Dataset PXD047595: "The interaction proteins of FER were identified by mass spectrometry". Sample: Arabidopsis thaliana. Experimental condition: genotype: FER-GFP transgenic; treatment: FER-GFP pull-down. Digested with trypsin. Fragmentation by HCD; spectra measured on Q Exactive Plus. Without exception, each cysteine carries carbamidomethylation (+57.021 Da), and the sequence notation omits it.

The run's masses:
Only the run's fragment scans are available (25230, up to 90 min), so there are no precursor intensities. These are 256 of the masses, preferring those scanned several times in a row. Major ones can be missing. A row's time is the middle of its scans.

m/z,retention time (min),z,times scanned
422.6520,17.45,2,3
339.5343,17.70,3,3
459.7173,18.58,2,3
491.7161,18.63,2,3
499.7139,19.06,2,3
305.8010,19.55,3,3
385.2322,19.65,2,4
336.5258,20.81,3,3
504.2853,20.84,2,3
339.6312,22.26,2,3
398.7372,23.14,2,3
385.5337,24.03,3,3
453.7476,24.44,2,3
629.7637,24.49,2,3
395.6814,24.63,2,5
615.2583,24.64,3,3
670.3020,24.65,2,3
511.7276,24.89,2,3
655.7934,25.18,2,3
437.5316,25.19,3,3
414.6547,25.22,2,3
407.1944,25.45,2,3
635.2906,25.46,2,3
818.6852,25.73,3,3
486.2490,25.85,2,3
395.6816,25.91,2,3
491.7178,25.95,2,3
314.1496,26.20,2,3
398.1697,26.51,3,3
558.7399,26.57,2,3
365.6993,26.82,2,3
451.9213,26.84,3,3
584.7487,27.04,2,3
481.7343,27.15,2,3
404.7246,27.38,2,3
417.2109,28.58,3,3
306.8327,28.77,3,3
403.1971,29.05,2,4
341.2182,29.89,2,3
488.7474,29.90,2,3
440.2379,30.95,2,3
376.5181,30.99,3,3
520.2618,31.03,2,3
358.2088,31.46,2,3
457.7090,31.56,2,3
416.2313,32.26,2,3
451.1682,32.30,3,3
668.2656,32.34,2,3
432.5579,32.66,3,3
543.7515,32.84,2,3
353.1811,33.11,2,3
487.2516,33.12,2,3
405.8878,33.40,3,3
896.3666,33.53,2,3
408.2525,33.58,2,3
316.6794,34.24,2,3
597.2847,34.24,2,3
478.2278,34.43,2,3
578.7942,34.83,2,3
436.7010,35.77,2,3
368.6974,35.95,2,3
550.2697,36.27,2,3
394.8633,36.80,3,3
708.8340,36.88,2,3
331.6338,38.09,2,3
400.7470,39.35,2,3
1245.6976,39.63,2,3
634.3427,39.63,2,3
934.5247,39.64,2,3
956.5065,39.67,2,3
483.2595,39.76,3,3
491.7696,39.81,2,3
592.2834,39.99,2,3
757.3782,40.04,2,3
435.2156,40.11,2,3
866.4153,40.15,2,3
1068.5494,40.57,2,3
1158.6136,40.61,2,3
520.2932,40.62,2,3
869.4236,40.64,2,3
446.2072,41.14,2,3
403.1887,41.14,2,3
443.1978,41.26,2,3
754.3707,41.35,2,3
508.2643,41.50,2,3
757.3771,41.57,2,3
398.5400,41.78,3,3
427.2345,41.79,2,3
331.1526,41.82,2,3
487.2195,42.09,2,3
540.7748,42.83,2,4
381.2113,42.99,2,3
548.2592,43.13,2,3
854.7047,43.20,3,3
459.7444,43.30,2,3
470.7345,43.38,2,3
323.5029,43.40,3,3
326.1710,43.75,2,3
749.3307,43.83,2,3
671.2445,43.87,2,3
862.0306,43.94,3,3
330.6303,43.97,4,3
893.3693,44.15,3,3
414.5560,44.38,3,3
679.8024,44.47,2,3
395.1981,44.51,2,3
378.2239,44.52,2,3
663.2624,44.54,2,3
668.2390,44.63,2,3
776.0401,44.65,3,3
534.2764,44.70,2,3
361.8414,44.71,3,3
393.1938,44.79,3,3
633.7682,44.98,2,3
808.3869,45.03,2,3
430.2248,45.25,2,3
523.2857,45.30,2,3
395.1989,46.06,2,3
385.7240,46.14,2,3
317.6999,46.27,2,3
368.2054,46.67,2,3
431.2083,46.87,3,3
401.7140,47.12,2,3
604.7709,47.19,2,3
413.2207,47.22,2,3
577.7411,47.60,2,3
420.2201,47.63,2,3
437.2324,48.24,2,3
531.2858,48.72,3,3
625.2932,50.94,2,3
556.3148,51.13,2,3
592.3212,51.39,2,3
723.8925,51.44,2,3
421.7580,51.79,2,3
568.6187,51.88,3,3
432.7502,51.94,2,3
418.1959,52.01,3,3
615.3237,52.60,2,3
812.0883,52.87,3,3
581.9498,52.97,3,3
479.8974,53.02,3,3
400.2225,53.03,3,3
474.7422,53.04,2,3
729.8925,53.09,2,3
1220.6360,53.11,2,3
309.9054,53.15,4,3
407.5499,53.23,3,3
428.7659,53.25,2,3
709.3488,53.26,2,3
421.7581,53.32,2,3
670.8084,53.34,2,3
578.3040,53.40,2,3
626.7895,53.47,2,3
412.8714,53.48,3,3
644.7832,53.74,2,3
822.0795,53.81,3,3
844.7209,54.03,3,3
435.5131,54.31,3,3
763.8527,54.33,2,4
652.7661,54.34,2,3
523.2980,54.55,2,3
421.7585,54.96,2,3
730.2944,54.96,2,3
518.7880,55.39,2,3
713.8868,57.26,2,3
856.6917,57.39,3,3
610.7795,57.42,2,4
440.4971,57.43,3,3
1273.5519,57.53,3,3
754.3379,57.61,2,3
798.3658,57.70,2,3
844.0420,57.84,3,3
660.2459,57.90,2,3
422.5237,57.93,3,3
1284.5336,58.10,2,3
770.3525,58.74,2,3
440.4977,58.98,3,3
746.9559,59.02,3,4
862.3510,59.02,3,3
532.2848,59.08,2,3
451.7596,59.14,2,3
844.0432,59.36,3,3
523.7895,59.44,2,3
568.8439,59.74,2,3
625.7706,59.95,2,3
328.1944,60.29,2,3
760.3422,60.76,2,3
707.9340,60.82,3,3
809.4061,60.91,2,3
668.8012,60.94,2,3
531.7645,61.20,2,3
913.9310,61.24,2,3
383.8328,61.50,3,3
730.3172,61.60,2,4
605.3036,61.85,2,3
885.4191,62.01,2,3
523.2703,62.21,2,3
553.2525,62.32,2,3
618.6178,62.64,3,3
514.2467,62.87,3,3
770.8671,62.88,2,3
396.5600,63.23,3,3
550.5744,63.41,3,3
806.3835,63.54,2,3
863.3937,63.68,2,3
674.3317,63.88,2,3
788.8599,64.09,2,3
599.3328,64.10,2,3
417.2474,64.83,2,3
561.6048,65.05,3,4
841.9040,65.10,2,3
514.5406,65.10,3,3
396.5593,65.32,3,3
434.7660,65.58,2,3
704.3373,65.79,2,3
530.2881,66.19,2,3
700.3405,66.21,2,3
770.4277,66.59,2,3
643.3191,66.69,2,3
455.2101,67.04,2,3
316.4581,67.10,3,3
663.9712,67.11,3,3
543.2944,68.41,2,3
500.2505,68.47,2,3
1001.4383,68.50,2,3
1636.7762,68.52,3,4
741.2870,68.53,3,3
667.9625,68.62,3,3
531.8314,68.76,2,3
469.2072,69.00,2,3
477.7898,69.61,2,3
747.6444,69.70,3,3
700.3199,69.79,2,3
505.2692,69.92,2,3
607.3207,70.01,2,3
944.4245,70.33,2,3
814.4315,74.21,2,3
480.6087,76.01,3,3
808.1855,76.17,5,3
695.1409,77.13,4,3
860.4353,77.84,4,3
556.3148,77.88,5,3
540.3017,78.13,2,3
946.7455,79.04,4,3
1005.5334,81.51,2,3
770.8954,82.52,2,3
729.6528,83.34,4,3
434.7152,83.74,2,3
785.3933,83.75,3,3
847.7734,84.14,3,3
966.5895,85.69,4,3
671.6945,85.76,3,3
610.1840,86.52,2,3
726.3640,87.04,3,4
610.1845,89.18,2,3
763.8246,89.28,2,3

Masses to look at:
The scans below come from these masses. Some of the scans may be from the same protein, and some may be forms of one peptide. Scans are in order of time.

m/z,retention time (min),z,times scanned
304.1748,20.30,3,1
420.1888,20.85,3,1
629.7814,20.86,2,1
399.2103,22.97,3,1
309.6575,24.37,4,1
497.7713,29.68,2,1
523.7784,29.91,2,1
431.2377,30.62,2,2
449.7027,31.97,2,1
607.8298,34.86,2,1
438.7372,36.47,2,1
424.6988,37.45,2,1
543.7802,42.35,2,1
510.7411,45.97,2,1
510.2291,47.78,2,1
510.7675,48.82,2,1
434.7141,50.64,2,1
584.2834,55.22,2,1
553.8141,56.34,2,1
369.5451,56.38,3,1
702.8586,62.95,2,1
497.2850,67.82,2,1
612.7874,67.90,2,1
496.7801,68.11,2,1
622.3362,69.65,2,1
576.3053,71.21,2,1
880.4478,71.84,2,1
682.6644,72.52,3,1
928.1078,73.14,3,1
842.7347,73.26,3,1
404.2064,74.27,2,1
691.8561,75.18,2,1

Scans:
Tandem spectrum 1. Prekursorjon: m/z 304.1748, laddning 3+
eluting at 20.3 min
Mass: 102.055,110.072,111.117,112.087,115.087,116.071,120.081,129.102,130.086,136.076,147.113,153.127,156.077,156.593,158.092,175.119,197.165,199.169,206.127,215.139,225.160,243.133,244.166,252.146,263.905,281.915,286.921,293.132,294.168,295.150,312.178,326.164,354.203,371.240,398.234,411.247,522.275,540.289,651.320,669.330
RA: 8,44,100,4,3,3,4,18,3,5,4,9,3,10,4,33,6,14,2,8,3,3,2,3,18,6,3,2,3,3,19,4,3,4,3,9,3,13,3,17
Interpreted peaks: {"175.119": "y1 +R", "312.178": "y2 +H", "156.593": "y2^2+", "411.247": "y3 +V", "206.127": "y3^2+", "540.289": "y4 +E", "669.330": "y5 +E", "158.092": "y1-NH3", "294.168": "y2-H2O", "295.150": "y2-NH3", "522.275": "y4-H2O", "651.320": "y5-H2O", "326.164": "y5-H2O^2+", "225.160": "b2-NH3", "354.203": "b3-NH3", "215.139": "IE-CO internal", "243.133": "IE internal", "102.055": "imm(E)", "110.072": "imm(H)", "112.087": "imm(R-NH3)"}
Possible sequences:
* KIEEVHR (prob. 0.98)
Source protein: Eukaryotic translation initiation factor 4G (EIF4G, Q76E23)

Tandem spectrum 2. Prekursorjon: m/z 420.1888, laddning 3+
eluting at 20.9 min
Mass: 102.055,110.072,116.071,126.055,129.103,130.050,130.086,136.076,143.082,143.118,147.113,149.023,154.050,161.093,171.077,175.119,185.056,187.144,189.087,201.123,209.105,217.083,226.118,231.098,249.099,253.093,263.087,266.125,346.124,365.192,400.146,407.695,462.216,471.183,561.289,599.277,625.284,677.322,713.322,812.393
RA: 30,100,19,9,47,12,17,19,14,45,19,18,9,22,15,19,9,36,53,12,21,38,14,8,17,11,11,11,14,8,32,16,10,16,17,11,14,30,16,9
Interpreted peaks: {"263.087": "y2 +DE", "400.146": "y3 +H", "471.183": "y4 +A", "599.277": "y5 +K", "713.322": "y6 +N", "812.393": "y7 +V", "189.087": "b2 +TS", "130.050": "y1-H2O", "462.216": "y8-H2O^2+", "171.077": "b2-H2O", "161.093": "a2", "346.124": "SEE internal", "102.055": "imm(E)", "110.072": "imm(H)"}
Possible sequences:
* TSEEVNKAHDE (prob. 0.99)
Source protein: Signal peptide peptidase (SPP, O81062)

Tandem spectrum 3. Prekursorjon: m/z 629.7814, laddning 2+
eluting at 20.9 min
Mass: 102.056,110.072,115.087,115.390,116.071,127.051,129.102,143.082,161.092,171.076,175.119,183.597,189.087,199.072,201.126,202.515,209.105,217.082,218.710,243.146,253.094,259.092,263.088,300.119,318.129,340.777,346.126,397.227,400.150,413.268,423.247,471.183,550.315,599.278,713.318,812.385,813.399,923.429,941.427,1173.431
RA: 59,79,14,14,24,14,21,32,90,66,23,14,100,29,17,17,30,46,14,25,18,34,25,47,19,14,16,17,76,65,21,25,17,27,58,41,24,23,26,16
Same neutral mass as scan 2, in a different charge state and at about the same time. The peaks in common include scan 2's b2, y2, y3, y4, y5, y6 and y7.
Interpreted peaks: {"263.088": "y2 +DE", "400.150": "y3 +H", "471.183": "y4 +A", "599.278": "y5 +K", "713.318": "y6 +N", "812.385": "y7 +V", "941.427": "y8 +E", "189.087": "b2 +TS", "318.129": "b3 +E", "923.429": "y8-H2O", "171.076": "b2-H2O", "300.119": "b3-H2O", "161.092": "a2", "199.072": "SE-H2O internal", "209.105": "AH internal", "217.082": "SE internal", "243.146": "NK internal", "253.094": "HD internal", "259.092": "EE internal", "346.126": "SEE internal", "102.056": "imm(E)", "110.072": "imm(H)"}
Possible sequences:
* TSEEVNKAHDE (prob. 0.99)
Source protein: Signal peptide peptidase (SPP, O81062)

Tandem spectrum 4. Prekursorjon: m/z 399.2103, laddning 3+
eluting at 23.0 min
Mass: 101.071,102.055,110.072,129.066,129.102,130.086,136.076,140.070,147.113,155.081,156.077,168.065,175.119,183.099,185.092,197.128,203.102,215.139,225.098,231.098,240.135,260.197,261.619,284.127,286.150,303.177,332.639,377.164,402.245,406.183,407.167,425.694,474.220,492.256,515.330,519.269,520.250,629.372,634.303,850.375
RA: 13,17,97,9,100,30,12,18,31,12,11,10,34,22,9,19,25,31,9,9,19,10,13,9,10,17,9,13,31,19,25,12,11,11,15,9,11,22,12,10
Interpreted peaks: {"175.119": "y1 +R", "303.177": "y2 +Q", "402.245": "y3 +V", "515.330": "y4 +I", "629.372": "y5 +N", "284.127": "b5^2+", "286.150": "y2-NH3", "332.639": "b6-NH3^2+", "101.071": "imm(Q)", "102.055": "imm(E)", "110.072": "imm(H)"}
Possible sequences:
* KGDEHNIVQR (prob. 0.99)
Source protein: Tetratricopeptide repeat (TPR)-like superfamily protein (TRAPPC8, F4KCR0)

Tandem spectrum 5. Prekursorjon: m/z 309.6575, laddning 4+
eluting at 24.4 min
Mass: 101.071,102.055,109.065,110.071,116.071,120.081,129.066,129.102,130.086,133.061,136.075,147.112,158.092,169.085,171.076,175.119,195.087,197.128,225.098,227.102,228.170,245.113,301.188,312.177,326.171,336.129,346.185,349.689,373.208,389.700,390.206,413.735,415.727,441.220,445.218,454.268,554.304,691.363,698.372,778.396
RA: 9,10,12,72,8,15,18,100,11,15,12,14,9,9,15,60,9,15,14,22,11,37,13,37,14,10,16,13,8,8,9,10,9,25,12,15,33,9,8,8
Interpreted peaks: {"175.119": "y1 +R", "312.177": "y2 +H", "441.220": "y3 +E", "554.304": "y4 +I", "691.363": "y5 +H", "346.185": "y5^2+", "778.396": "y6 +S", "389.700": "y6^2+", "158.092": "y1-NH3", "445.218": "y7-NH3^2+", "197.128": "b2-H2O", "225.098": "SH internal", "101.071": "imm(Q)", "102.055": "imm(E)", "110.071": "imm(H)"}
Possible sequences:
* LTDQSHIEHR (prob. 0.99)
Source protein: Protein DJ-1 homolog B (DJ1B, Q9MAH3)

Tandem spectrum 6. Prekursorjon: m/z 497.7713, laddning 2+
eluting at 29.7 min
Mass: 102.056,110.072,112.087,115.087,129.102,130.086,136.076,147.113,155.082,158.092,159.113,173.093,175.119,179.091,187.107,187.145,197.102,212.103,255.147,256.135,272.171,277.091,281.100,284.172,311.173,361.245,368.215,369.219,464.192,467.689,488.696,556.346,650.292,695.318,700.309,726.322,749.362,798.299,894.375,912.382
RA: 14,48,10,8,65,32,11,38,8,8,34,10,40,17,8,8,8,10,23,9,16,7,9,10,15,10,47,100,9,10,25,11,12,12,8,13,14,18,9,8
Interpreted peaks: {"147.113": "y1 +K", "556.346": "y5", "187.107": "b2 +SV", "650.292": "b6", "749.362": "b7 +V", "129.102": "y1-H2O", "130.086": "y1-NH3", "159.113": "a2", "311.173": "PNV internal", "464.192": "DHPN internal", "110.072": "imm(H)"}
Possible sequences:
* SVDHPNVVK (prob. 0.75)
Source protein: Mitogen-activated protein kinase kinase 5 (MKK5, Q8RXG3), if the peptide is right

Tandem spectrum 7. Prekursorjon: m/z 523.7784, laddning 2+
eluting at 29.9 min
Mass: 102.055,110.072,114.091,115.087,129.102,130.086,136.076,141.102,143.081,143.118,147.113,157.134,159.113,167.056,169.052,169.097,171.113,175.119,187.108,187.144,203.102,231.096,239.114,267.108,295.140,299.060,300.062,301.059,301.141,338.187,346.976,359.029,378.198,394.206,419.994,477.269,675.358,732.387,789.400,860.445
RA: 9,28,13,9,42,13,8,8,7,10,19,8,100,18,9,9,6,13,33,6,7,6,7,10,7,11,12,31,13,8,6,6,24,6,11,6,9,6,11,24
Interpreted peaks: {"147.113": "y1 +K", "378.198": "y4 +GSS", "477.269": "y5 +V", "338.187": "y7^2+ +PT", "732.387": "y8 +G", "860.445": "y10 +AG", "187.108": "b2 +SV", "129.102": "y1-H2O", "130.086": "y1-NH3", "169.097": "b2-H2O", "159.113": "a2", "143.118": "VA-CO internal", "171.113": "VA internal"}
Possible sequences:
* SVAGGPTVGSSK (prob. 0.99)
Source protein: Protoporphyrinogen oxidase 1, chloroplastic (PPOX1, P55826)

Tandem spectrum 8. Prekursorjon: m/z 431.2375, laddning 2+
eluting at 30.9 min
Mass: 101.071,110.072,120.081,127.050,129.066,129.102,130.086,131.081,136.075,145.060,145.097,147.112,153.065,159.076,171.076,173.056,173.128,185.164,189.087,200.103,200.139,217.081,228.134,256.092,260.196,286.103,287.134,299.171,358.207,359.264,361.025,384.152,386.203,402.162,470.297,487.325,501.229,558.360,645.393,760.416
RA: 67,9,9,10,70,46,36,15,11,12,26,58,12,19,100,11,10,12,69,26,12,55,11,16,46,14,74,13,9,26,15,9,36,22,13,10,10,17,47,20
Interpreted peaks: {"147.112": "y1 +K", "260.196": "y2 +L", "359.264": "y3 +V", "487.325": "y4 +Q", "558.360": "y5 +A", "645.393": "y6 +S", "760.416": "y7 +D", "217.081": "b2 +TD", "129.102": "y1-H2O", "130.086": "y1-NH3", "470.297": "y4-NH3", "286.103": "b3-H2O", "189.087": "a2", "287.134": "SAQ internal", "299.171": "AQV internal", "386.203": "SAQV internal", "402.162": "DSAQ internal", "101.071": "imm(Q)"}
Possible sequences:
* TDSAQVLK (prob. 0.99)
Source protein: Ribulose bisphosphate carboxylase small subunit 1A, chloroplastic (RBCS-1A, P10795) (or a close relative)

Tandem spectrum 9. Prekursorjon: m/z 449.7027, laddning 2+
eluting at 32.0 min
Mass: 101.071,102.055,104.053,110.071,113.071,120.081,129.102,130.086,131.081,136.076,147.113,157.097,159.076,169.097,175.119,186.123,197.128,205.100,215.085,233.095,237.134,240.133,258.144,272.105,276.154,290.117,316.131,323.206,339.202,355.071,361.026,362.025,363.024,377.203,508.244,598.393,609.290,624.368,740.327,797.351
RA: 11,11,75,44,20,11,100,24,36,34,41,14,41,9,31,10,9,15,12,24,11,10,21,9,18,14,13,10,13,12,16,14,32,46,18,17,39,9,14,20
Interpreted peaks: {"147.113": "y1 +K", "276.154": "y2 +E", "377.203": "y3 +T", "508.244": "y4 +M", "609.290": "y5 +T", "740.327": "y6 +M", "797.351": "y7 +G", "159.076": "b2 +TG", "290.117": "b3 +M", "129.102": "y1-H2O", "130.086": "y1-NH3", "258.144": "y2-H2O", "272.105": "b3-H2O", "131.081": "a2", "205.100": "MT-CO internal", "215.085": "MT-H2O internal", "233.095": "MT internal", "102.055": "imm(E)", "104.053": "imm(M)"}
Possible sequences:
* TGMTMTEK (prob. 0.99)
Source protein: 3-isopropylmalate dehydratase large subunit, chloroplastic (IIL1, Q94AR8)

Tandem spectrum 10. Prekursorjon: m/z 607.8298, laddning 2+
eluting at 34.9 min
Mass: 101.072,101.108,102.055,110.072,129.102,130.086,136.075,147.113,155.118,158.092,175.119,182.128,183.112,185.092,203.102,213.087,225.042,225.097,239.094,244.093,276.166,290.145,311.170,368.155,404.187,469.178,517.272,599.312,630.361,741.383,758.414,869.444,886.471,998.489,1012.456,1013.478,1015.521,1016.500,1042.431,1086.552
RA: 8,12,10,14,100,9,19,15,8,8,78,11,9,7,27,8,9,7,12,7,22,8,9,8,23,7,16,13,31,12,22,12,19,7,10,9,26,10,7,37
Interpreted peaks: {"175.119": "y1 +R", "290.145": "y2 +D", "404.187": "y3 +N", "517.272": "y4 +I", "630.361": "y5 +L", "758.414": "y6 +Q", "886.471": "y7 +Q", "1015.521": "y8 +E", "1086.552": "y9 +A", "158.092": "y1-NH3", "741.383": "y6-NH3", "869.444": "y7-NH3", "998.489": "y8-NH3", "182.128": "b2-H2O", "183.112": "b2-NH3", "311.170": "b3-H2O", "101.108": "a1", "599.312": "precursor-NH3^2+", "101.072": "imm(Q)", "102.055": "imm(E)"}
Possible sequences:
* KAEQQLINDR (prob. 0.99)
Source protein: Aspartate aminotransferase 3, chloroplastic (ASP3, P46644)

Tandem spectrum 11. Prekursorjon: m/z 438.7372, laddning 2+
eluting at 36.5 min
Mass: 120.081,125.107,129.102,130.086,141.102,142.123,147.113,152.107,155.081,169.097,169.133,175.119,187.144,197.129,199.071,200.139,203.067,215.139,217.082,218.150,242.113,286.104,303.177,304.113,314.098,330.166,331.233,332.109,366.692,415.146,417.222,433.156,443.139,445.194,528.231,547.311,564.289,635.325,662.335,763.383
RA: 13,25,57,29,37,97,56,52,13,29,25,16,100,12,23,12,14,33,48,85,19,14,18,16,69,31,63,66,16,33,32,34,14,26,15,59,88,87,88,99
Interpreted peaks: {"147.113": "y1 +K", "218.150": "y2 +A", "331.233": "y3 +L", "547.311": "y5 +SE", "662.335": "y6 +D", "763.383": "y7 +T", "215.139": "b2 +LT", "330.166": "b3 +D", "129.102": "y1-H2O", "130.086": "y1-NH3", "200.139": "y2-H2O", "197.129": "b2-H2O", "528.231": "b5-H2O", "187.144": "a2", "199.071": "TD-H2O internal", "203.067": "DS internal", "217.082": "TD internal", "286.104": "TDS-H2O internal", "304.113": "TDS internal", "314.098": "DSE-H2O internal", "332.109": "DSE internal", "433.156": "TDSE internal", "445.194": "DSEL internal"}
Possible sequences:
* LTDSELAK (prob. 0.99)
Source protein: Ribulose bisphosphate carboxylase small subunit 1A, chloroplastic (RBCS-1A, P10795)

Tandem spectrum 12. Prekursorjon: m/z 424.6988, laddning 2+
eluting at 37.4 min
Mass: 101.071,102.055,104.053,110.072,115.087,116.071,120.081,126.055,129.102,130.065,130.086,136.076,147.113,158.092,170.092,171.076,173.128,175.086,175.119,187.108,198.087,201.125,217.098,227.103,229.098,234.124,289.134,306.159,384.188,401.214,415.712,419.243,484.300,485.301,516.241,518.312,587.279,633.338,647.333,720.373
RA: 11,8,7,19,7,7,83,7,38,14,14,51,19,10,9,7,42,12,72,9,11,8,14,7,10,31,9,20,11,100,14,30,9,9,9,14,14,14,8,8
Interpreted peaks: {"175.119": "y1 +R", "401.214": "y3 +PE", "516.241": "y4 +D", "587.279": "y5 +A", "158.092": "y1-NH3", "384.188": "y3-NH3", "234.124": "a2", "227.103": "PE internal", "102.055": "imm(E)", "120.081": "imm(F)"}
Possible sequences:
* NFADPER (prob. 0.95)
Source protein: Heat shock protein 90-6, mitochondrial (HSP90-6, F4JFN3)

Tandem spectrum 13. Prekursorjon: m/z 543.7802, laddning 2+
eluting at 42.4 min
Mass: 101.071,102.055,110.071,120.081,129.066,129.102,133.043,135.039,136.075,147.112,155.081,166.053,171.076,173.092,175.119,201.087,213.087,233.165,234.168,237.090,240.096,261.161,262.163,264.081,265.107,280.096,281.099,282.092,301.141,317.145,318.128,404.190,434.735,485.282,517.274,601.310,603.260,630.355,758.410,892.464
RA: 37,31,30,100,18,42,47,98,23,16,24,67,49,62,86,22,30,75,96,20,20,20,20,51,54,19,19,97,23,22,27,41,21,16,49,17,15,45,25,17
Against scan 10, this peptide measures about 128.10 Da lighter. The peaks in common include that scan's y1, y3, y4, y5 and y6.
Interpreted peaks: {"175.119": "y1 +R", "404.190": "y3 +ND", "517.274": "y4 +I", "630.355": "y5 +L", "758.410": "y6 +Q", "201.087": "b2 +AE", "434.735": "y7-H2O^2+", "173.092": "a2", "101.071": "imm(Q)", "102.055": "imm(E)"}
Possible sequences:
* AEQQLINDR (prob. 0.99)
Source protein: Aspartate aminotransferase 3, chloroplastic (ASP3, P46644)

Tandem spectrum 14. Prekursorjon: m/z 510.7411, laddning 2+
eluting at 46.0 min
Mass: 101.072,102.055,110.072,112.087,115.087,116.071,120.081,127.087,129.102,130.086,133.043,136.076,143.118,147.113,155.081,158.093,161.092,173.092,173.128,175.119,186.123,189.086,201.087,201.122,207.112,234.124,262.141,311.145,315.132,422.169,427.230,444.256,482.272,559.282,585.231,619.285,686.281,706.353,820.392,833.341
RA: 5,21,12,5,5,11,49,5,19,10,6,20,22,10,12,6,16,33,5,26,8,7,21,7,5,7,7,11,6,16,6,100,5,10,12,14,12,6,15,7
Interpreted peaks: {"175.119": "y1 +R", "444.256": "y4 +PTA", "559.282": "y5 +D", "706.353": "y6 +F", "820.392": "y7 +N", "201.087": "b2 +AE", "315.132": "b3 +N", "158.093": "y1-NH3", "427.230": "y4-NH3", "173.092": "a2", "102.055": "imm(E)", "112.087": "imm(R-NH3)", "120.081": "imm(F)"}
Possible sequences:
* AENFDPTAR (prob. 0.99)
Source protein: Ribulose bisphosphate carboxylase/oxygenase activase, chloroplastic (RCA, P10896)

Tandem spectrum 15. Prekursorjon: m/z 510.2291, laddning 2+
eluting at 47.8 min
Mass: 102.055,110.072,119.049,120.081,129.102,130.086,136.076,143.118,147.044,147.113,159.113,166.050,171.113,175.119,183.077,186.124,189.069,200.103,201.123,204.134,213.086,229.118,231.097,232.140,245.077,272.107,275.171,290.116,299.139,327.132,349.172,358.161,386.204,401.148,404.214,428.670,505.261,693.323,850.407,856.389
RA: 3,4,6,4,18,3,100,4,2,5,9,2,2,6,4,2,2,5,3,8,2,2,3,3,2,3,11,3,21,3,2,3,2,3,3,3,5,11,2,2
Interpreted peaks: {"147.113": "y1 +K", "204.134": "y2 +G", "275.171": "y3 +A", "404.214": "y4 +E", "505.261": "y5 +T", "693.323": "y7 +GM", "856.389": "y8 +Y", "327.132": "b2 +YY", "129.102": "y1-H2O", "130.086": "y1-NH3", "186.124": "y2-H2O", "386.204": "y4-H2O", "299.139": "a2", "189.069": "GM internal", "213.086": "TE-H2O internal", "231.097": "TE internal", "272.107": "GMT-H2O internal", "290.116": "GMT internal", "102.055": "imm(E)", "136.076": "imm(Y)"}
Possible sequences:
* YYGMTEAGK (prob. 0.99)
Source protein: Probable cinnamyl alcohol dehydrogenase 9 (CAD9, P42734)

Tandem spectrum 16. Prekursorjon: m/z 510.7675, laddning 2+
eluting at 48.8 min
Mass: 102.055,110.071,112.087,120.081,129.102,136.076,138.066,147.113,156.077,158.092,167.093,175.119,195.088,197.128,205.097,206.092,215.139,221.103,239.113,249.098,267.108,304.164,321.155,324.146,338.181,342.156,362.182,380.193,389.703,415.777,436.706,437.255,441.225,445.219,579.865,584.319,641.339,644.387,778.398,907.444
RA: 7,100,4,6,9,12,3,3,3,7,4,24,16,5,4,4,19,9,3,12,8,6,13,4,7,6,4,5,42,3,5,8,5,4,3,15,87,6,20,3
Interpreted peaks: {"175.119": "y1 +R", "338.181": "y2 +Y", "437.255": "y3 +V", "584.319": "y4 +F", "641.339": "y5 +G", "778.398": "y6 +H", "389.703": "y6^2+", "907.444": "y7 +E", "380.193": "b3 +LEH", "158.092": "y1-NH3", "321.155": "y2-NH3", "445.219": "y7-H2O^2+", "362.182": "b3-H2O", "215.139": "a2", "167.093": "HG-CO internal", "195.088": "HG internal", "205.097": "GF internal", "239.113": "EH-CO internal", "249.098": "EH-H2O internal", "267.108": "EH internal", "304.164": "GFV internal", "342.156": "HGF internal", "441.225": "HGFV internal", "102.055": "imm(E)", "110.071": "imm(H)", "112.087": "imm(R-NH3)", "120.081": "imm(F)", "136.076": "imm(Y)"}
Possible sequences:
* LEHGFVYR (prob. 0.99)
Source protein: Ribulose bisphosphate carboxylase small subunit 1A, chloroplastic (RBCS-1A, P10795) (or a close relative)

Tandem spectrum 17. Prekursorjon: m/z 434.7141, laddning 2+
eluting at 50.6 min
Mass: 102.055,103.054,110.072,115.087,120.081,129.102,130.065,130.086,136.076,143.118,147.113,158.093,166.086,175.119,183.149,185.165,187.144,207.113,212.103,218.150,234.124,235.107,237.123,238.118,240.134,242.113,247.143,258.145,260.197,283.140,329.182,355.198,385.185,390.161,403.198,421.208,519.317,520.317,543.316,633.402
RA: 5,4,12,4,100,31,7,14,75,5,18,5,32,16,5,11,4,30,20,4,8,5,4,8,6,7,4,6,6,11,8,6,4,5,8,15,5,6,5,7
Interpreted peaks: {"166.086": "y1 +F", "237.123": "y2 +A", "258.145": "b2 +KE", "421.208": "b3 +Y", "240.134": "b2-H2O", "403.198": "b3-H2O", "212.103": "PN internal", "283.140": "PNA internal", "102.055": "imm(E)", "120.081": "imm(F)", "136.076": "imm(Y)"}
Possible sequences:
* KEYPNAF (prob. 0.90)
Source protein: Ribulose bisphosphate carboxylase small subunit 1A, chloroplastic (RBCS-1A, P10795)

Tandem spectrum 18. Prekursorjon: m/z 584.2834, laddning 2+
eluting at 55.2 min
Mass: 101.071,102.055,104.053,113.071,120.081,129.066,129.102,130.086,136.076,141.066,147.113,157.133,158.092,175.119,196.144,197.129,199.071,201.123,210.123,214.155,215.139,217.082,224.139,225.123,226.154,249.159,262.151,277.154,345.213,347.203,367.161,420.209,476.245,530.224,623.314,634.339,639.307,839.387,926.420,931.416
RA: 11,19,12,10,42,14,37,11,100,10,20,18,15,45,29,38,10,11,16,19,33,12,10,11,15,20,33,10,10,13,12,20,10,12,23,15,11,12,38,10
Interpreted peaks: {"175.119": "y1 +R", "347.203": "y3 +AT", "476.245": "y4 +E", "623.314": "y5 +F", "839.387": "y7 +SE", "926.420": "y8 +S", "158.092": "y1-NH3", "224.139": "b2-H2O", "225.123": "b2-NH3", "101.071": "a1", "214.155": "a2", "102.055": "imm(E)", "120.081": "imm(F)"}
Possible sequences:
* QLSSEFEATR (prob. 0.99)
Source protein: Protein VAC14 homolog (VAC14, Q9ZU97)

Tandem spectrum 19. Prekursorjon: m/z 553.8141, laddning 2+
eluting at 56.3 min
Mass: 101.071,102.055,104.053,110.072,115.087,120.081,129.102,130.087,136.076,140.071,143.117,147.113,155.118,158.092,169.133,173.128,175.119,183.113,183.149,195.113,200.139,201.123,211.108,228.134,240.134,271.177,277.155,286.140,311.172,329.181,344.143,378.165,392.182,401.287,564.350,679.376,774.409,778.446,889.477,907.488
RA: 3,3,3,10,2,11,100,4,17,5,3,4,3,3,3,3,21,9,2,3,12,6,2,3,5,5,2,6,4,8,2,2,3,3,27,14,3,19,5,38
Interpreted peaks: {"175.119": "y1 +R", "401.287": "y3 +LL", "564.350": "y4 +Y", "679.376": "y5 +D", "778.446": "y6 +V", "907.488": "y7 +E", "200.139": "b2 +AK", "329.181": "b3 +E", "158.092": "y1-NH3", "271.177": "y2-NH3", "889.477": "y7-H2O", "183.113": "b2-NH3", "311.172": "b3-H2O", "277.155": "YL internal", "344.143": "EVD internal", "378.165": "VDY internal", "392.182": "DYL internal", "102.055": "imm(E)", "136.076": "imm(Y)"}
Possible sequences:
* AKEVDYLLR (prob. 0.50)
* AKEVDYLIR (prob. 0.50)
Source protein: Ribulose bisphosphate carboxylase small subunit 1A, chloroplastic (RBCS-1A, P10795) (or a close relative)

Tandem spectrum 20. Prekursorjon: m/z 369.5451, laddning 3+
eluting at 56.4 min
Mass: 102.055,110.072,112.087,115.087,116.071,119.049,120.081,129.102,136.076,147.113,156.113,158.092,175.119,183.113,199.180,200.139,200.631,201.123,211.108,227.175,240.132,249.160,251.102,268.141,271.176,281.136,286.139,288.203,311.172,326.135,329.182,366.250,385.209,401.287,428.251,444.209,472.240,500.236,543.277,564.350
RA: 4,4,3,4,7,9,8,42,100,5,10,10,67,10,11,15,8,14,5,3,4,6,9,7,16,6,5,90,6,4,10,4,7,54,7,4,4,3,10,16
Interpreted peaks: {"175.119": "y1 +R", "288.203": "y2 +L", "401.287": "y3 +L", "564.350": "y4 +Y", "200.139": "b2 +AK", "329.182": "b3 +E", "428.251": "b4 +V", "543.277": "b5 +D", "158.092": "y1-NH3", "271.176": "y2-NH3", "183.113": "b2-NH3", "311.172": "b3-H2O", "199.180": "LL-CO internal", "227.175": "LL internal", "472.240": "KEVD internal", "102.055": "imm(E)", "112.087": "imm(R-NH3)", "136.076": "imm(Y)"}
Possible sequences:
* AKEVDYLLR (prob. 0.50)
* AKEVDYLIR (prob. 0.50)
Source protein: Ribulose bisphosphate carboxylase small subunit 1A, chloroplastic (RBCS-1A, P10795) (or a close relative)

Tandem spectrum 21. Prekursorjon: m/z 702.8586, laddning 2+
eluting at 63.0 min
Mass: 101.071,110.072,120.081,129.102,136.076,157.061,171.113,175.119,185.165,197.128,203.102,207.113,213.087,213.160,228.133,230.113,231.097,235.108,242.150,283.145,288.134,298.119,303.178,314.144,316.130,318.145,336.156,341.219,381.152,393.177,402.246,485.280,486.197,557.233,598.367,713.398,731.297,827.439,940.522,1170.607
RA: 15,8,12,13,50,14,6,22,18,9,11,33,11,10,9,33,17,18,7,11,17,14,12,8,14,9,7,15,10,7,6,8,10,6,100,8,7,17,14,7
Interpreted peaks: {"175.119": "y1 +R", "303.178": "y2 +Q", "402.246": "y3 +V", "598.367": "y5 +PV", "713.398": "y6 +D", "827.439": "y7 +N", "940.522": "y8 +L", "1170.607": "y10 +TE", "235.108": "b2 +AY", "336.156": "b3 +T", "318.145": "b3-H2O", "207.113": "a2", "197.128": "PV internal", "203.102": "TE-CO internal", "213.087": "DP internal", "228.133": "LN internal", "231.097": "TE internal", "101.071": "imm(Q)", "136.076": "imm(Y)"}
Possible sequences:
* AYTELNDPVVQR (prob. 0.99)
Source protein: Lysine--tRNA ligase, cytoplasmic (At3g11710, Q9ZPI1)

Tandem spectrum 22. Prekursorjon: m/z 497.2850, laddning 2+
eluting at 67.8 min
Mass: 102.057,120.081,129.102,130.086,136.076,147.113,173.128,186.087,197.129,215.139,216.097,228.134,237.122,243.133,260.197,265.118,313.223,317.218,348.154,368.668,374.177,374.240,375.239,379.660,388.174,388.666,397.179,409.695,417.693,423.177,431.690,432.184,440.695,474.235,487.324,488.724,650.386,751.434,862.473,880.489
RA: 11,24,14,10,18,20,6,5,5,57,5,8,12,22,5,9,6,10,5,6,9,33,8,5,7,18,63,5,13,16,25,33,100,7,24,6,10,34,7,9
Interpreted peaks: {"147.113": "y1 +K", "260.197": "y2 +I", "317.218": "y3 +G", "374.240": "y4 +G", "487.324": "y5 +L", "650.386": "y6 +Y", "751.434": "y7 +T", "243.133": "b2 +LE", "129.102": "y1-H2O", "130.086": "y1-NH3", "862.473": "y8-H2O", "215.139": "a2", "228.134": "LGG internal", "136.076": "imm(Y)"}
Possible sequences:
* LETYLGGIK (prob. 0.99)
Source protein: Small ribosomal subunit protein uS2c (rps2, P56797)

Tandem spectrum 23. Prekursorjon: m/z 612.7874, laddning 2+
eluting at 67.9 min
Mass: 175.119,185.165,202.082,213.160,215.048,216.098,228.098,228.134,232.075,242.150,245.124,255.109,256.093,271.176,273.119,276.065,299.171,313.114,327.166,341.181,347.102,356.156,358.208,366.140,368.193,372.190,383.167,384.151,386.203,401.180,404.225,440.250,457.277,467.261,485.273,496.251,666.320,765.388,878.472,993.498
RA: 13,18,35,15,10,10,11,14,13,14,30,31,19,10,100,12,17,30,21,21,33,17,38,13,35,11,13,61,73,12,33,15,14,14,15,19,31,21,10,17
Interpreted peaks: {"175.119": "y1 +R", "404.225": "y4 +AAS", "666.320": "y6 +FD", "765.388": "y7 +V", "878.472": "y8 +L", "993.498": "y9 +D", "232.075": "b2 +AC", "347.102": "b3 +D", "245.124": "y2-NH3"}
Possible sequences:
* ACDLVFDAASR (prob. 0.99)
Source protein: Small ribosomal subunit protein uS2c (rps2, P56797)

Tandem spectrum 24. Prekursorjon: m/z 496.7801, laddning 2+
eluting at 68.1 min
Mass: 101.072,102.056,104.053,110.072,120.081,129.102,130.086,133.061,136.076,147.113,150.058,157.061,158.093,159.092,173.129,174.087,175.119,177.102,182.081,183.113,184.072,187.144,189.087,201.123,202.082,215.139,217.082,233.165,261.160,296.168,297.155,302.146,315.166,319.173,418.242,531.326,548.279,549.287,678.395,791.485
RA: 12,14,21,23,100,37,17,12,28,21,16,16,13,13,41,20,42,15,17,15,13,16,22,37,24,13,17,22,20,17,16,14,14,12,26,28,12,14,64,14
Interpreted peaks: {"175.119": "y1 +R", "319.173": "y3 +SG", "418.242": "y4 +V", "531.326": "y5 +I", "678.395": "y6 +F", "791.485": "y7 +I", "202.082": "b2 +NS", "315.166": "b3 +I", "158.093": "y1-NH3", "302.146": "y3-NH3", "184.072": "b2-H2O", "297.155": "b3-H2O", "174.087": "a2", "173.129": "SI-CO internal", "183.113": "SI-H2O internal", "201.123": "SI internal", "233.165": "IF-CO internal", "261.160": "IF internal", "120.081": "imm(F)"}
Possible sequences:
* NSIFIVSGR (prob. 0.99)
Source protein: Probable alpha,alpha-trehalose-phosphate synthase [UDP-forming] 7 (TPS7, Q9LMI0)

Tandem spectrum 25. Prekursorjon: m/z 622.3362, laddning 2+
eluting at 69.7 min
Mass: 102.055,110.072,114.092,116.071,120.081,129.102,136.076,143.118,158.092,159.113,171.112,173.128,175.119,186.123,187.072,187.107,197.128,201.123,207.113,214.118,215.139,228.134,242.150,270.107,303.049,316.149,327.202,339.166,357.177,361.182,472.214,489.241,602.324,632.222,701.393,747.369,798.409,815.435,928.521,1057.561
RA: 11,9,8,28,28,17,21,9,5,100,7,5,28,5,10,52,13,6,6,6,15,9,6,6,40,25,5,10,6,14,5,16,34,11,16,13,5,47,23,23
Interpreted peaks: {"175.119": "y1 +R", "361.182": "y3 +GE", "489.241": "y4 +Q", "602.324": "y5 +L", "701.393": "y6 +V", "815.435": "y7 +N", "928.521": "y8 +I", "1057.561": "y9 +E", "187.107": "b2 +SV", "316.149": "b3 +E", "158.092": "y1-NH3", "472.214": "y4-NH3", "798.409": "y7-NH3", "159.113": "a2", "186.123": "NV-CO internal", "187.072": "GE internal", "214.118": "NV internal", "228.134": "IN internal", "242.150": "LQ internal", "327.202": "INV internal", "339.166": "EIN-H2O internal", "357.177": "EIN internal", "102.055": "imm(E)"}
Possible sequences:
* SVEINVLQGER (prob. 0.99)
Source protein: Heat shock 70 kDa protein 6, chloroplastic (HSP70-6, Q9STW6) (or a close relative)

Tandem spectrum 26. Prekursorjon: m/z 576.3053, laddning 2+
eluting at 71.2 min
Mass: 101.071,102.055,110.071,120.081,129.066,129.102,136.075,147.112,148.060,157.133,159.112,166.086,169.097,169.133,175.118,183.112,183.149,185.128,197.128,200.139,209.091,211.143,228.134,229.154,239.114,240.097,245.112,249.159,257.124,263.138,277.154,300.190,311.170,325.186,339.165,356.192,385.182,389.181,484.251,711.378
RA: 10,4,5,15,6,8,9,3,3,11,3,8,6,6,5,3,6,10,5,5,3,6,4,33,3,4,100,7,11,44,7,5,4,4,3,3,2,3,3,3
Interpreted peaks: {"148.060": "y1 +E", "245.112": "y2 +P", "129.066": "b2 +GA", "257.124": "b3 +Q", "385.182": "b4 +Q", "484.251": "b5 +V", "711.378": "b7 +NL", "239.114": "b3-H2O", "240.097": "b3-NH3", "101.071": "a2", "325.186": "NLP internal", "356.192": "QQV internal", "102.055": "imm(E)"}
Possible sequences:
* GAQQVNLPVPE (prob. 0.99)
Source protein: Ribulose bisphosphate carboxylase/oxygenase activase, chloroplastic (RCA, P10896)

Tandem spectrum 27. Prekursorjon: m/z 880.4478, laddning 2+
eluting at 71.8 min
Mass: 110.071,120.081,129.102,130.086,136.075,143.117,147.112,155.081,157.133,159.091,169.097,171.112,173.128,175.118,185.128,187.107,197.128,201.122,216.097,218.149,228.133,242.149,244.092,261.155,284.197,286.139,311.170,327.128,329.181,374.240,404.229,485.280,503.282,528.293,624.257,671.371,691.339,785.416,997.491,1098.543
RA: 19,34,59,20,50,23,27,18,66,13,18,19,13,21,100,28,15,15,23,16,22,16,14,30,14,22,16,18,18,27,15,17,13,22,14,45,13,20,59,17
Interpreted peaks: {"147.112": "y1 +K", "261.155": "y3 +GG", "374.240": "y4 +L", "503.282": "y5 +E", "671.371": "y7 +PA", "785.416": "y8 +N", "997.491": "y10 +PD", "1098.543": "y11 +T", "185.128": "b2 +AL", "284.197": "b3 +V", "129.102": "y1-H2O", "130.086": "y1-NH3", "187.107": "y2-NH3", "157.133": "a2", "143.117": "LG-CO internal", "169.097": "PA internal", "171.112": "LG internal", "228.133": "LGG internal", "327.128": "PDN internal", "624.257": "PDNPAE internal", "120.081": "imm(F)"}
Possible sequences:
* ALVSSGFTPDNPAELGGK (prob. 0.99)
Source protein: Heat shock protein 90-6, mitochondrial (HSP90-6, F4JFN3)

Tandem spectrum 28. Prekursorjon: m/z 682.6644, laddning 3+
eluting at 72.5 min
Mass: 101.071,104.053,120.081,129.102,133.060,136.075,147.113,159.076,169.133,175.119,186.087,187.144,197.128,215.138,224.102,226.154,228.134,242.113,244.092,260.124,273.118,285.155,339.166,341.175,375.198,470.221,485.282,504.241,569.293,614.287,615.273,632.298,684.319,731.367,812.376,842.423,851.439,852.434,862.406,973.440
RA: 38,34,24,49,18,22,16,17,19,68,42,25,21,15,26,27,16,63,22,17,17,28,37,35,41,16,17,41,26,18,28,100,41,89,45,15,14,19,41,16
Interpreted peaks: {"175.119": "y1 +R", "375.198": "y3 +AE", "504.241": "y4 +E", "632.298": "y5 +Q", "731.367": "y6 +V", "862.406": "y7 +M", "159.076": "b2 +AS", "260.124": "b3 +T", "842.423": "b8", "614.287": "y5-H2O", "615.273": "y5-NH3", "973.440": "y8-NH3", "242.113": "b3-H2O", "187.144": "TL-CO internal", "197.128": "TL-H2O internal", "215.138": "TL internal", "226.154": "PK internal", "228.134": "VQ internal", "244.092": "DQ internal", "470.221": "PKDE internal", "569.293": "PKDEV internal", "684.319": "PKDEVD internal", "101.071": "imm(Q)", "104.053": "imm(M)"}
Possible sequences:
* ASTLPKDEVDQMVQEAER (prob. 0.99)
Source protein: Heat shock 70 kDa protein 6, chloroplastic (HSP70-6, Q9STW6)

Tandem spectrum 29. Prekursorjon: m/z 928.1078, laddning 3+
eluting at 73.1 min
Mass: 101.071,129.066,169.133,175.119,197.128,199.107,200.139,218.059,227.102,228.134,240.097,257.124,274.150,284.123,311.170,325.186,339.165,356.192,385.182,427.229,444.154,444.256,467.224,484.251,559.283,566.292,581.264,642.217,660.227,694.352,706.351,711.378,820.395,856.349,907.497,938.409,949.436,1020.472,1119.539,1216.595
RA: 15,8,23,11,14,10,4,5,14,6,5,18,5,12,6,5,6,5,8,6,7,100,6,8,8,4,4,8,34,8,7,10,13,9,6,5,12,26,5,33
Relative to scan 26, this peptide measures about 1630.71 Da heavier. Shared peaks include scan 26's b2, b3, b4, b5 and b7.
Interpreted peaks: {"175.119": "y1 +R", "444.256": "y4 +PTA", "559.283": "y5 +D", "706.351": "y6 +F", "820.395": "y7 +N", "949.436": "y8 +E", "1020.472": "y9 +A", "1119.539": "y10 +V", "1216.595": "y11 +P", "938.409": "y17^2+", "129.066": "b2 +GA", "257.124": "b3 +Q", "385.182": "b4 +Q", "484.251": "b5 +V", "711.378": "b7 +NL", "907.497": "b9 +PV", "427.229": "y4-NH3", "240.097": "b3-NH3", "467.224": "b5-NH3", "581.264": "b6-NH3", "694.352": "b7-NH3", "101.071": "a2", "169.133": "PV-CO internal", "197.128": "PV internal", "199.107": "PT internal", "200.139": "QV-CO internal", "218.059": "GC internal", "227.102": "PE internal", "228.134": "QV internal", "284.123": "PEG internal", "325.186": "NLP internal", "356.192": "QQV internal", "444.154": "PEGC internal", "660.227": "PEGCTD internal"}
Possible sequences:
* GAQQVNLPVPEGCTDPVAENFDPTAR (prob. 0.99)
Source protein: Ribulose bisphosphate carboxylase/oxygenase activase, chloroplastic (RCA, P10896)

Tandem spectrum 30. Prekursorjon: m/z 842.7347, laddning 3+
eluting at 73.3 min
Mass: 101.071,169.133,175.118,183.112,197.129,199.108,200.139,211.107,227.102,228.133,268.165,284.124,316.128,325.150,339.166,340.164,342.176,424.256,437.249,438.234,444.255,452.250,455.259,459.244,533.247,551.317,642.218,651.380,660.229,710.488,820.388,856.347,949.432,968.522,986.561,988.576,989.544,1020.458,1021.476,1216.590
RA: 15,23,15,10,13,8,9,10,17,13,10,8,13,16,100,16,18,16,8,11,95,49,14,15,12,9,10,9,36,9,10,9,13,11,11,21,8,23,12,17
Compared with scan 29, this peptide measures about 256.12 Da lighter. The peaks in common include scan 29's y1, y4, y7, y8 and y11. Shifted by that mass: scan 29's b5 to 228.133 (b2 here), b7 to 455.259 (b4 here), b9 to 651.380 (b6 here).
Interpreted peaks: {"175.118": "y1 +R", "444.255": "y4 +PTA", "820.388": "y7 +NFD", "949.432": "y8 +E", "1216.590": "y11 +PVA", "228.133": "b2 +QV", "342.176": "b3 +N", "455.259": "b4 +L", "651.380": "b6 +PV", "211.107": "b2-NH3", "325.150": "b3-NH3", "437.249": "b4-H2O", "438.234": "b4-NH3", "101.071": "a1", "200.139": "a2", "268.165": "PVA internal", "284.124": "PEG internal", "424.256": "VNLP internal", "660.229": "PEGCTD internal"}
Possible sequences:
* QVNLPVPEGCTDPVAENFDPTAR (prob. 0.90)
Source protein: Ribulose bisphosphate carboxylase/oxygenase activase, chloroplastic (RCA, P10896)

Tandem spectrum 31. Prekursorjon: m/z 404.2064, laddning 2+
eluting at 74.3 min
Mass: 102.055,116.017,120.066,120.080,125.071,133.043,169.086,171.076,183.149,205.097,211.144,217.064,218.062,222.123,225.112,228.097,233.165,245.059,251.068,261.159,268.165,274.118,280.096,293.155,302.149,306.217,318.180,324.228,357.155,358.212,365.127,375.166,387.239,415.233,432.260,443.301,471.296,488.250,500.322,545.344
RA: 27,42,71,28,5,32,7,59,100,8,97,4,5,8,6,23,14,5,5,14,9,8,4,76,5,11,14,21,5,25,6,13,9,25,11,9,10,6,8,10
Interpreted peaks: {"120.066": "y1 +T", "280.096": "y2 +C", "211.144": "b2 +LP", "324.228": "b3 +L", "471.296": "b4 +F", "102.055": "y1-H2O", "306.217": "b3-H2O", "183.149": "a2", "443.301": "a4", "205.097": "FG internal", "233.165": "LF-CO internal", "261.159": "LF internal", "318.180": "LFG internal", "358.212": "PLF internal", "365.127": "FGC internal", "415.233": "PLFG internal", "120.080": "imm(F)", "133.043": "imm(C(cam))"}
Possible sequences:
* LPLFGCT (prob. 0.98)
Source protein: Ribulose bisphosphate carboxylase small subunit 1A, chloroplastic (RBCS-1A, P10795) (or a close relative)

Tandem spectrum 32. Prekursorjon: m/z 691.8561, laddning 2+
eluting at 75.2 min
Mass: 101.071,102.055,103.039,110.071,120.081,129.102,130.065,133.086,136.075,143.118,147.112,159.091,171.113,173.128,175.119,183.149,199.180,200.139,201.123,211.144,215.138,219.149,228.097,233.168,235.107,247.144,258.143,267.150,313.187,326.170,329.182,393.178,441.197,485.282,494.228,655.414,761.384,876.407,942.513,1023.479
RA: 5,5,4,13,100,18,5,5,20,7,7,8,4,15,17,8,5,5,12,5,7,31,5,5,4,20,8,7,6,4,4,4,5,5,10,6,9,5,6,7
Interpreted peaks: {"147.112": "y1 +K", "393.178": "y3 +MD", "494.228": "y4 +T", "761.384": "y7 +GPI", "876.407": "y8 +D", "1023.479": "y9 +F", "247.144": "b2 +FV", "129.102": "y1-H2O", "219.149": "a2", "183.149": "PI-CO internal", "211.144": "PI internal", "215.138": "IT internal", "120.081": "imm(F)"}
Possible sequences:
* FVIFDGPITMDK (prob. 0.99)
Source protein: Dirigent protein 6 (DIR6, Q9SUQ8)

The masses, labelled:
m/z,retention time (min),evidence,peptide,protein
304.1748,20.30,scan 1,KIEEVHR,EIF4G
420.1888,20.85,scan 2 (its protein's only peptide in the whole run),TSEEVNKAHDE,SPP (rests on one peptide)
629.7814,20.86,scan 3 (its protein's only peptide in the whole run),TSEEVNKAHDE,SPP (rests on one peptide)
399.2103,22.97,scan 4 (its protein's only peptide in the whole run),KGDEHNIVQR,TRAPPC8 (rests on one peptide)
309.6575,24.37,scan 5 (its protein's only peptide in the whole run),LTDQSHIEHR,DJ1B (rests on one peptide)
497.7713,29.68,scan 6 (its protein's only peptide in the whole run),SVDHPNVVK (uncertain),"MKK5, if the peptide is right (rests on one peptide)"
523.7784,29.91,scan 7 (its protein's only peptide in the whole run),SVAGGPTVGSSK,PPOX1 (rests on one peptide)
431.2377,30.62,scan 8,TDSAQVLK,RBCS-1A (or a close relative)
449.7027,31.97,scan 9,TGMTMTEK,IIL1
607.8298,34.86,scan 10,KAEQQLINDR,ASP3
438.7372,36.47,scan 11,LTDSELAK,RBCS-1A
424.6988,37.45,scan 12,NFADPER,HSP90-6
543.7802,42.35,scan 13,AEQQLINDR,ASP3
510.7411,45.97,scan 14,AENFDPTAR,RCA
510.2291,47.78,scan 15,YYGMTEAGK,CAD9
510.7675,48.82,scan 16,LEHGFVYR,RBCS-1A (or a close relative)
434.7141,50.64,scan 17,KEYPNAF,RBCS-1A
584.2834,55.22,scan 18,QLSSEFEATR,VAC14
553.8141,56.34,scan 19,AKEVDYLLR (I or L uncertain),RBCS-1A (or a close relative)
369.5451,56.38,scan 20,AKEVDYLLR (I or L uncertain),RBCS-1A (or a close relative)
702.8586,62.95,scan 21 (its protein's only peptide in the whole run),AYTELNDPVVQR,At3g11710 (rests on one peptide)
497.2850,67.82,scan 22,LETYLGGIK,rps2
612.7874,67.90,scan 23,ACDLVFDAASR,rps2
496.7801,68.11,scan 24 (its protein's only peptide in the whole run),NSIFIVSGR,TPS7 (rests on one peptide)
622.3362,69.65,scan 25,SVEINVLQGER,HSP70-6 (or a close relative)
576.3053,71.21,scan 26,GAQQVNLPVPE,RCA
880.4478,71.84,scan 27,ALVSSGFTPDNPAELGGK,HSP90-6
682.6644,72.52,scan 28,ASTLPKDEVDQMVQEAER,HSP70-6
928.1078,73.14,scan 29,GAQQVNLPVPEGCTDPVAENFDPTAR,RCA
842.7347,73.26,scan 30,QVNLPVPEGCTDPVAENFDPTAR,RCA
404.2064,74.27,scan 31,LPLFGCT,RBCS-1A (or a close relative)
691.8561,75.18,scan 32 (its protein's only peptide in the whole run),FVIFDGPITMDK,DIR6 (rests on one peptide)

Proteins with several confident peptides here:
- Scans 8, 11, 16, 17, 19, 20 and 31: 6 peptides of Ribulose bisphosphate carboxylase small subunit 1A, chloroplastic (RBCS-1A, P10795). These scans cover residues 76-90, 101-108, 127-140 and 147-153 of its 180 residues. 4 of the peptides could also come from a close relative.
- Scans 10 and 13: 2 peptides of Aspartate aminotransferase 3, chloroplastic (ASP3, P46644). These scans cover residues 98-107 of its 449 residues.
- Scans 12 and 27: 2 peptides of Heat shock protein 90-6, mitochondrial (HSP90-6, F4JFN3). These scans cover residues 281-287 and 734-751 of its 799 residues.
- Scans 14, 26, 29 and 30: 4 peptides of Ribulose bisphosphate carboxylase/oxygenase activase, chloroplastic (RCA, P10896). These scans cover residues 439-464 of its 474 residues.
- Scans 22 and 23: 2 peptides of Small ribosomal subunit protein uS2c (rps2, P56797). These scans cover residues 57-67 and 148-156 of its 236 residues.
- Scans 25 and 28: 2 peptides of Heat shock 70 kDa protein 6, chloroplastic (HSP70-6, Q9STW6). These scans cover residues 506-516 and 575-592 of its 718 residues. 1 of the peptides could also come from a close relative.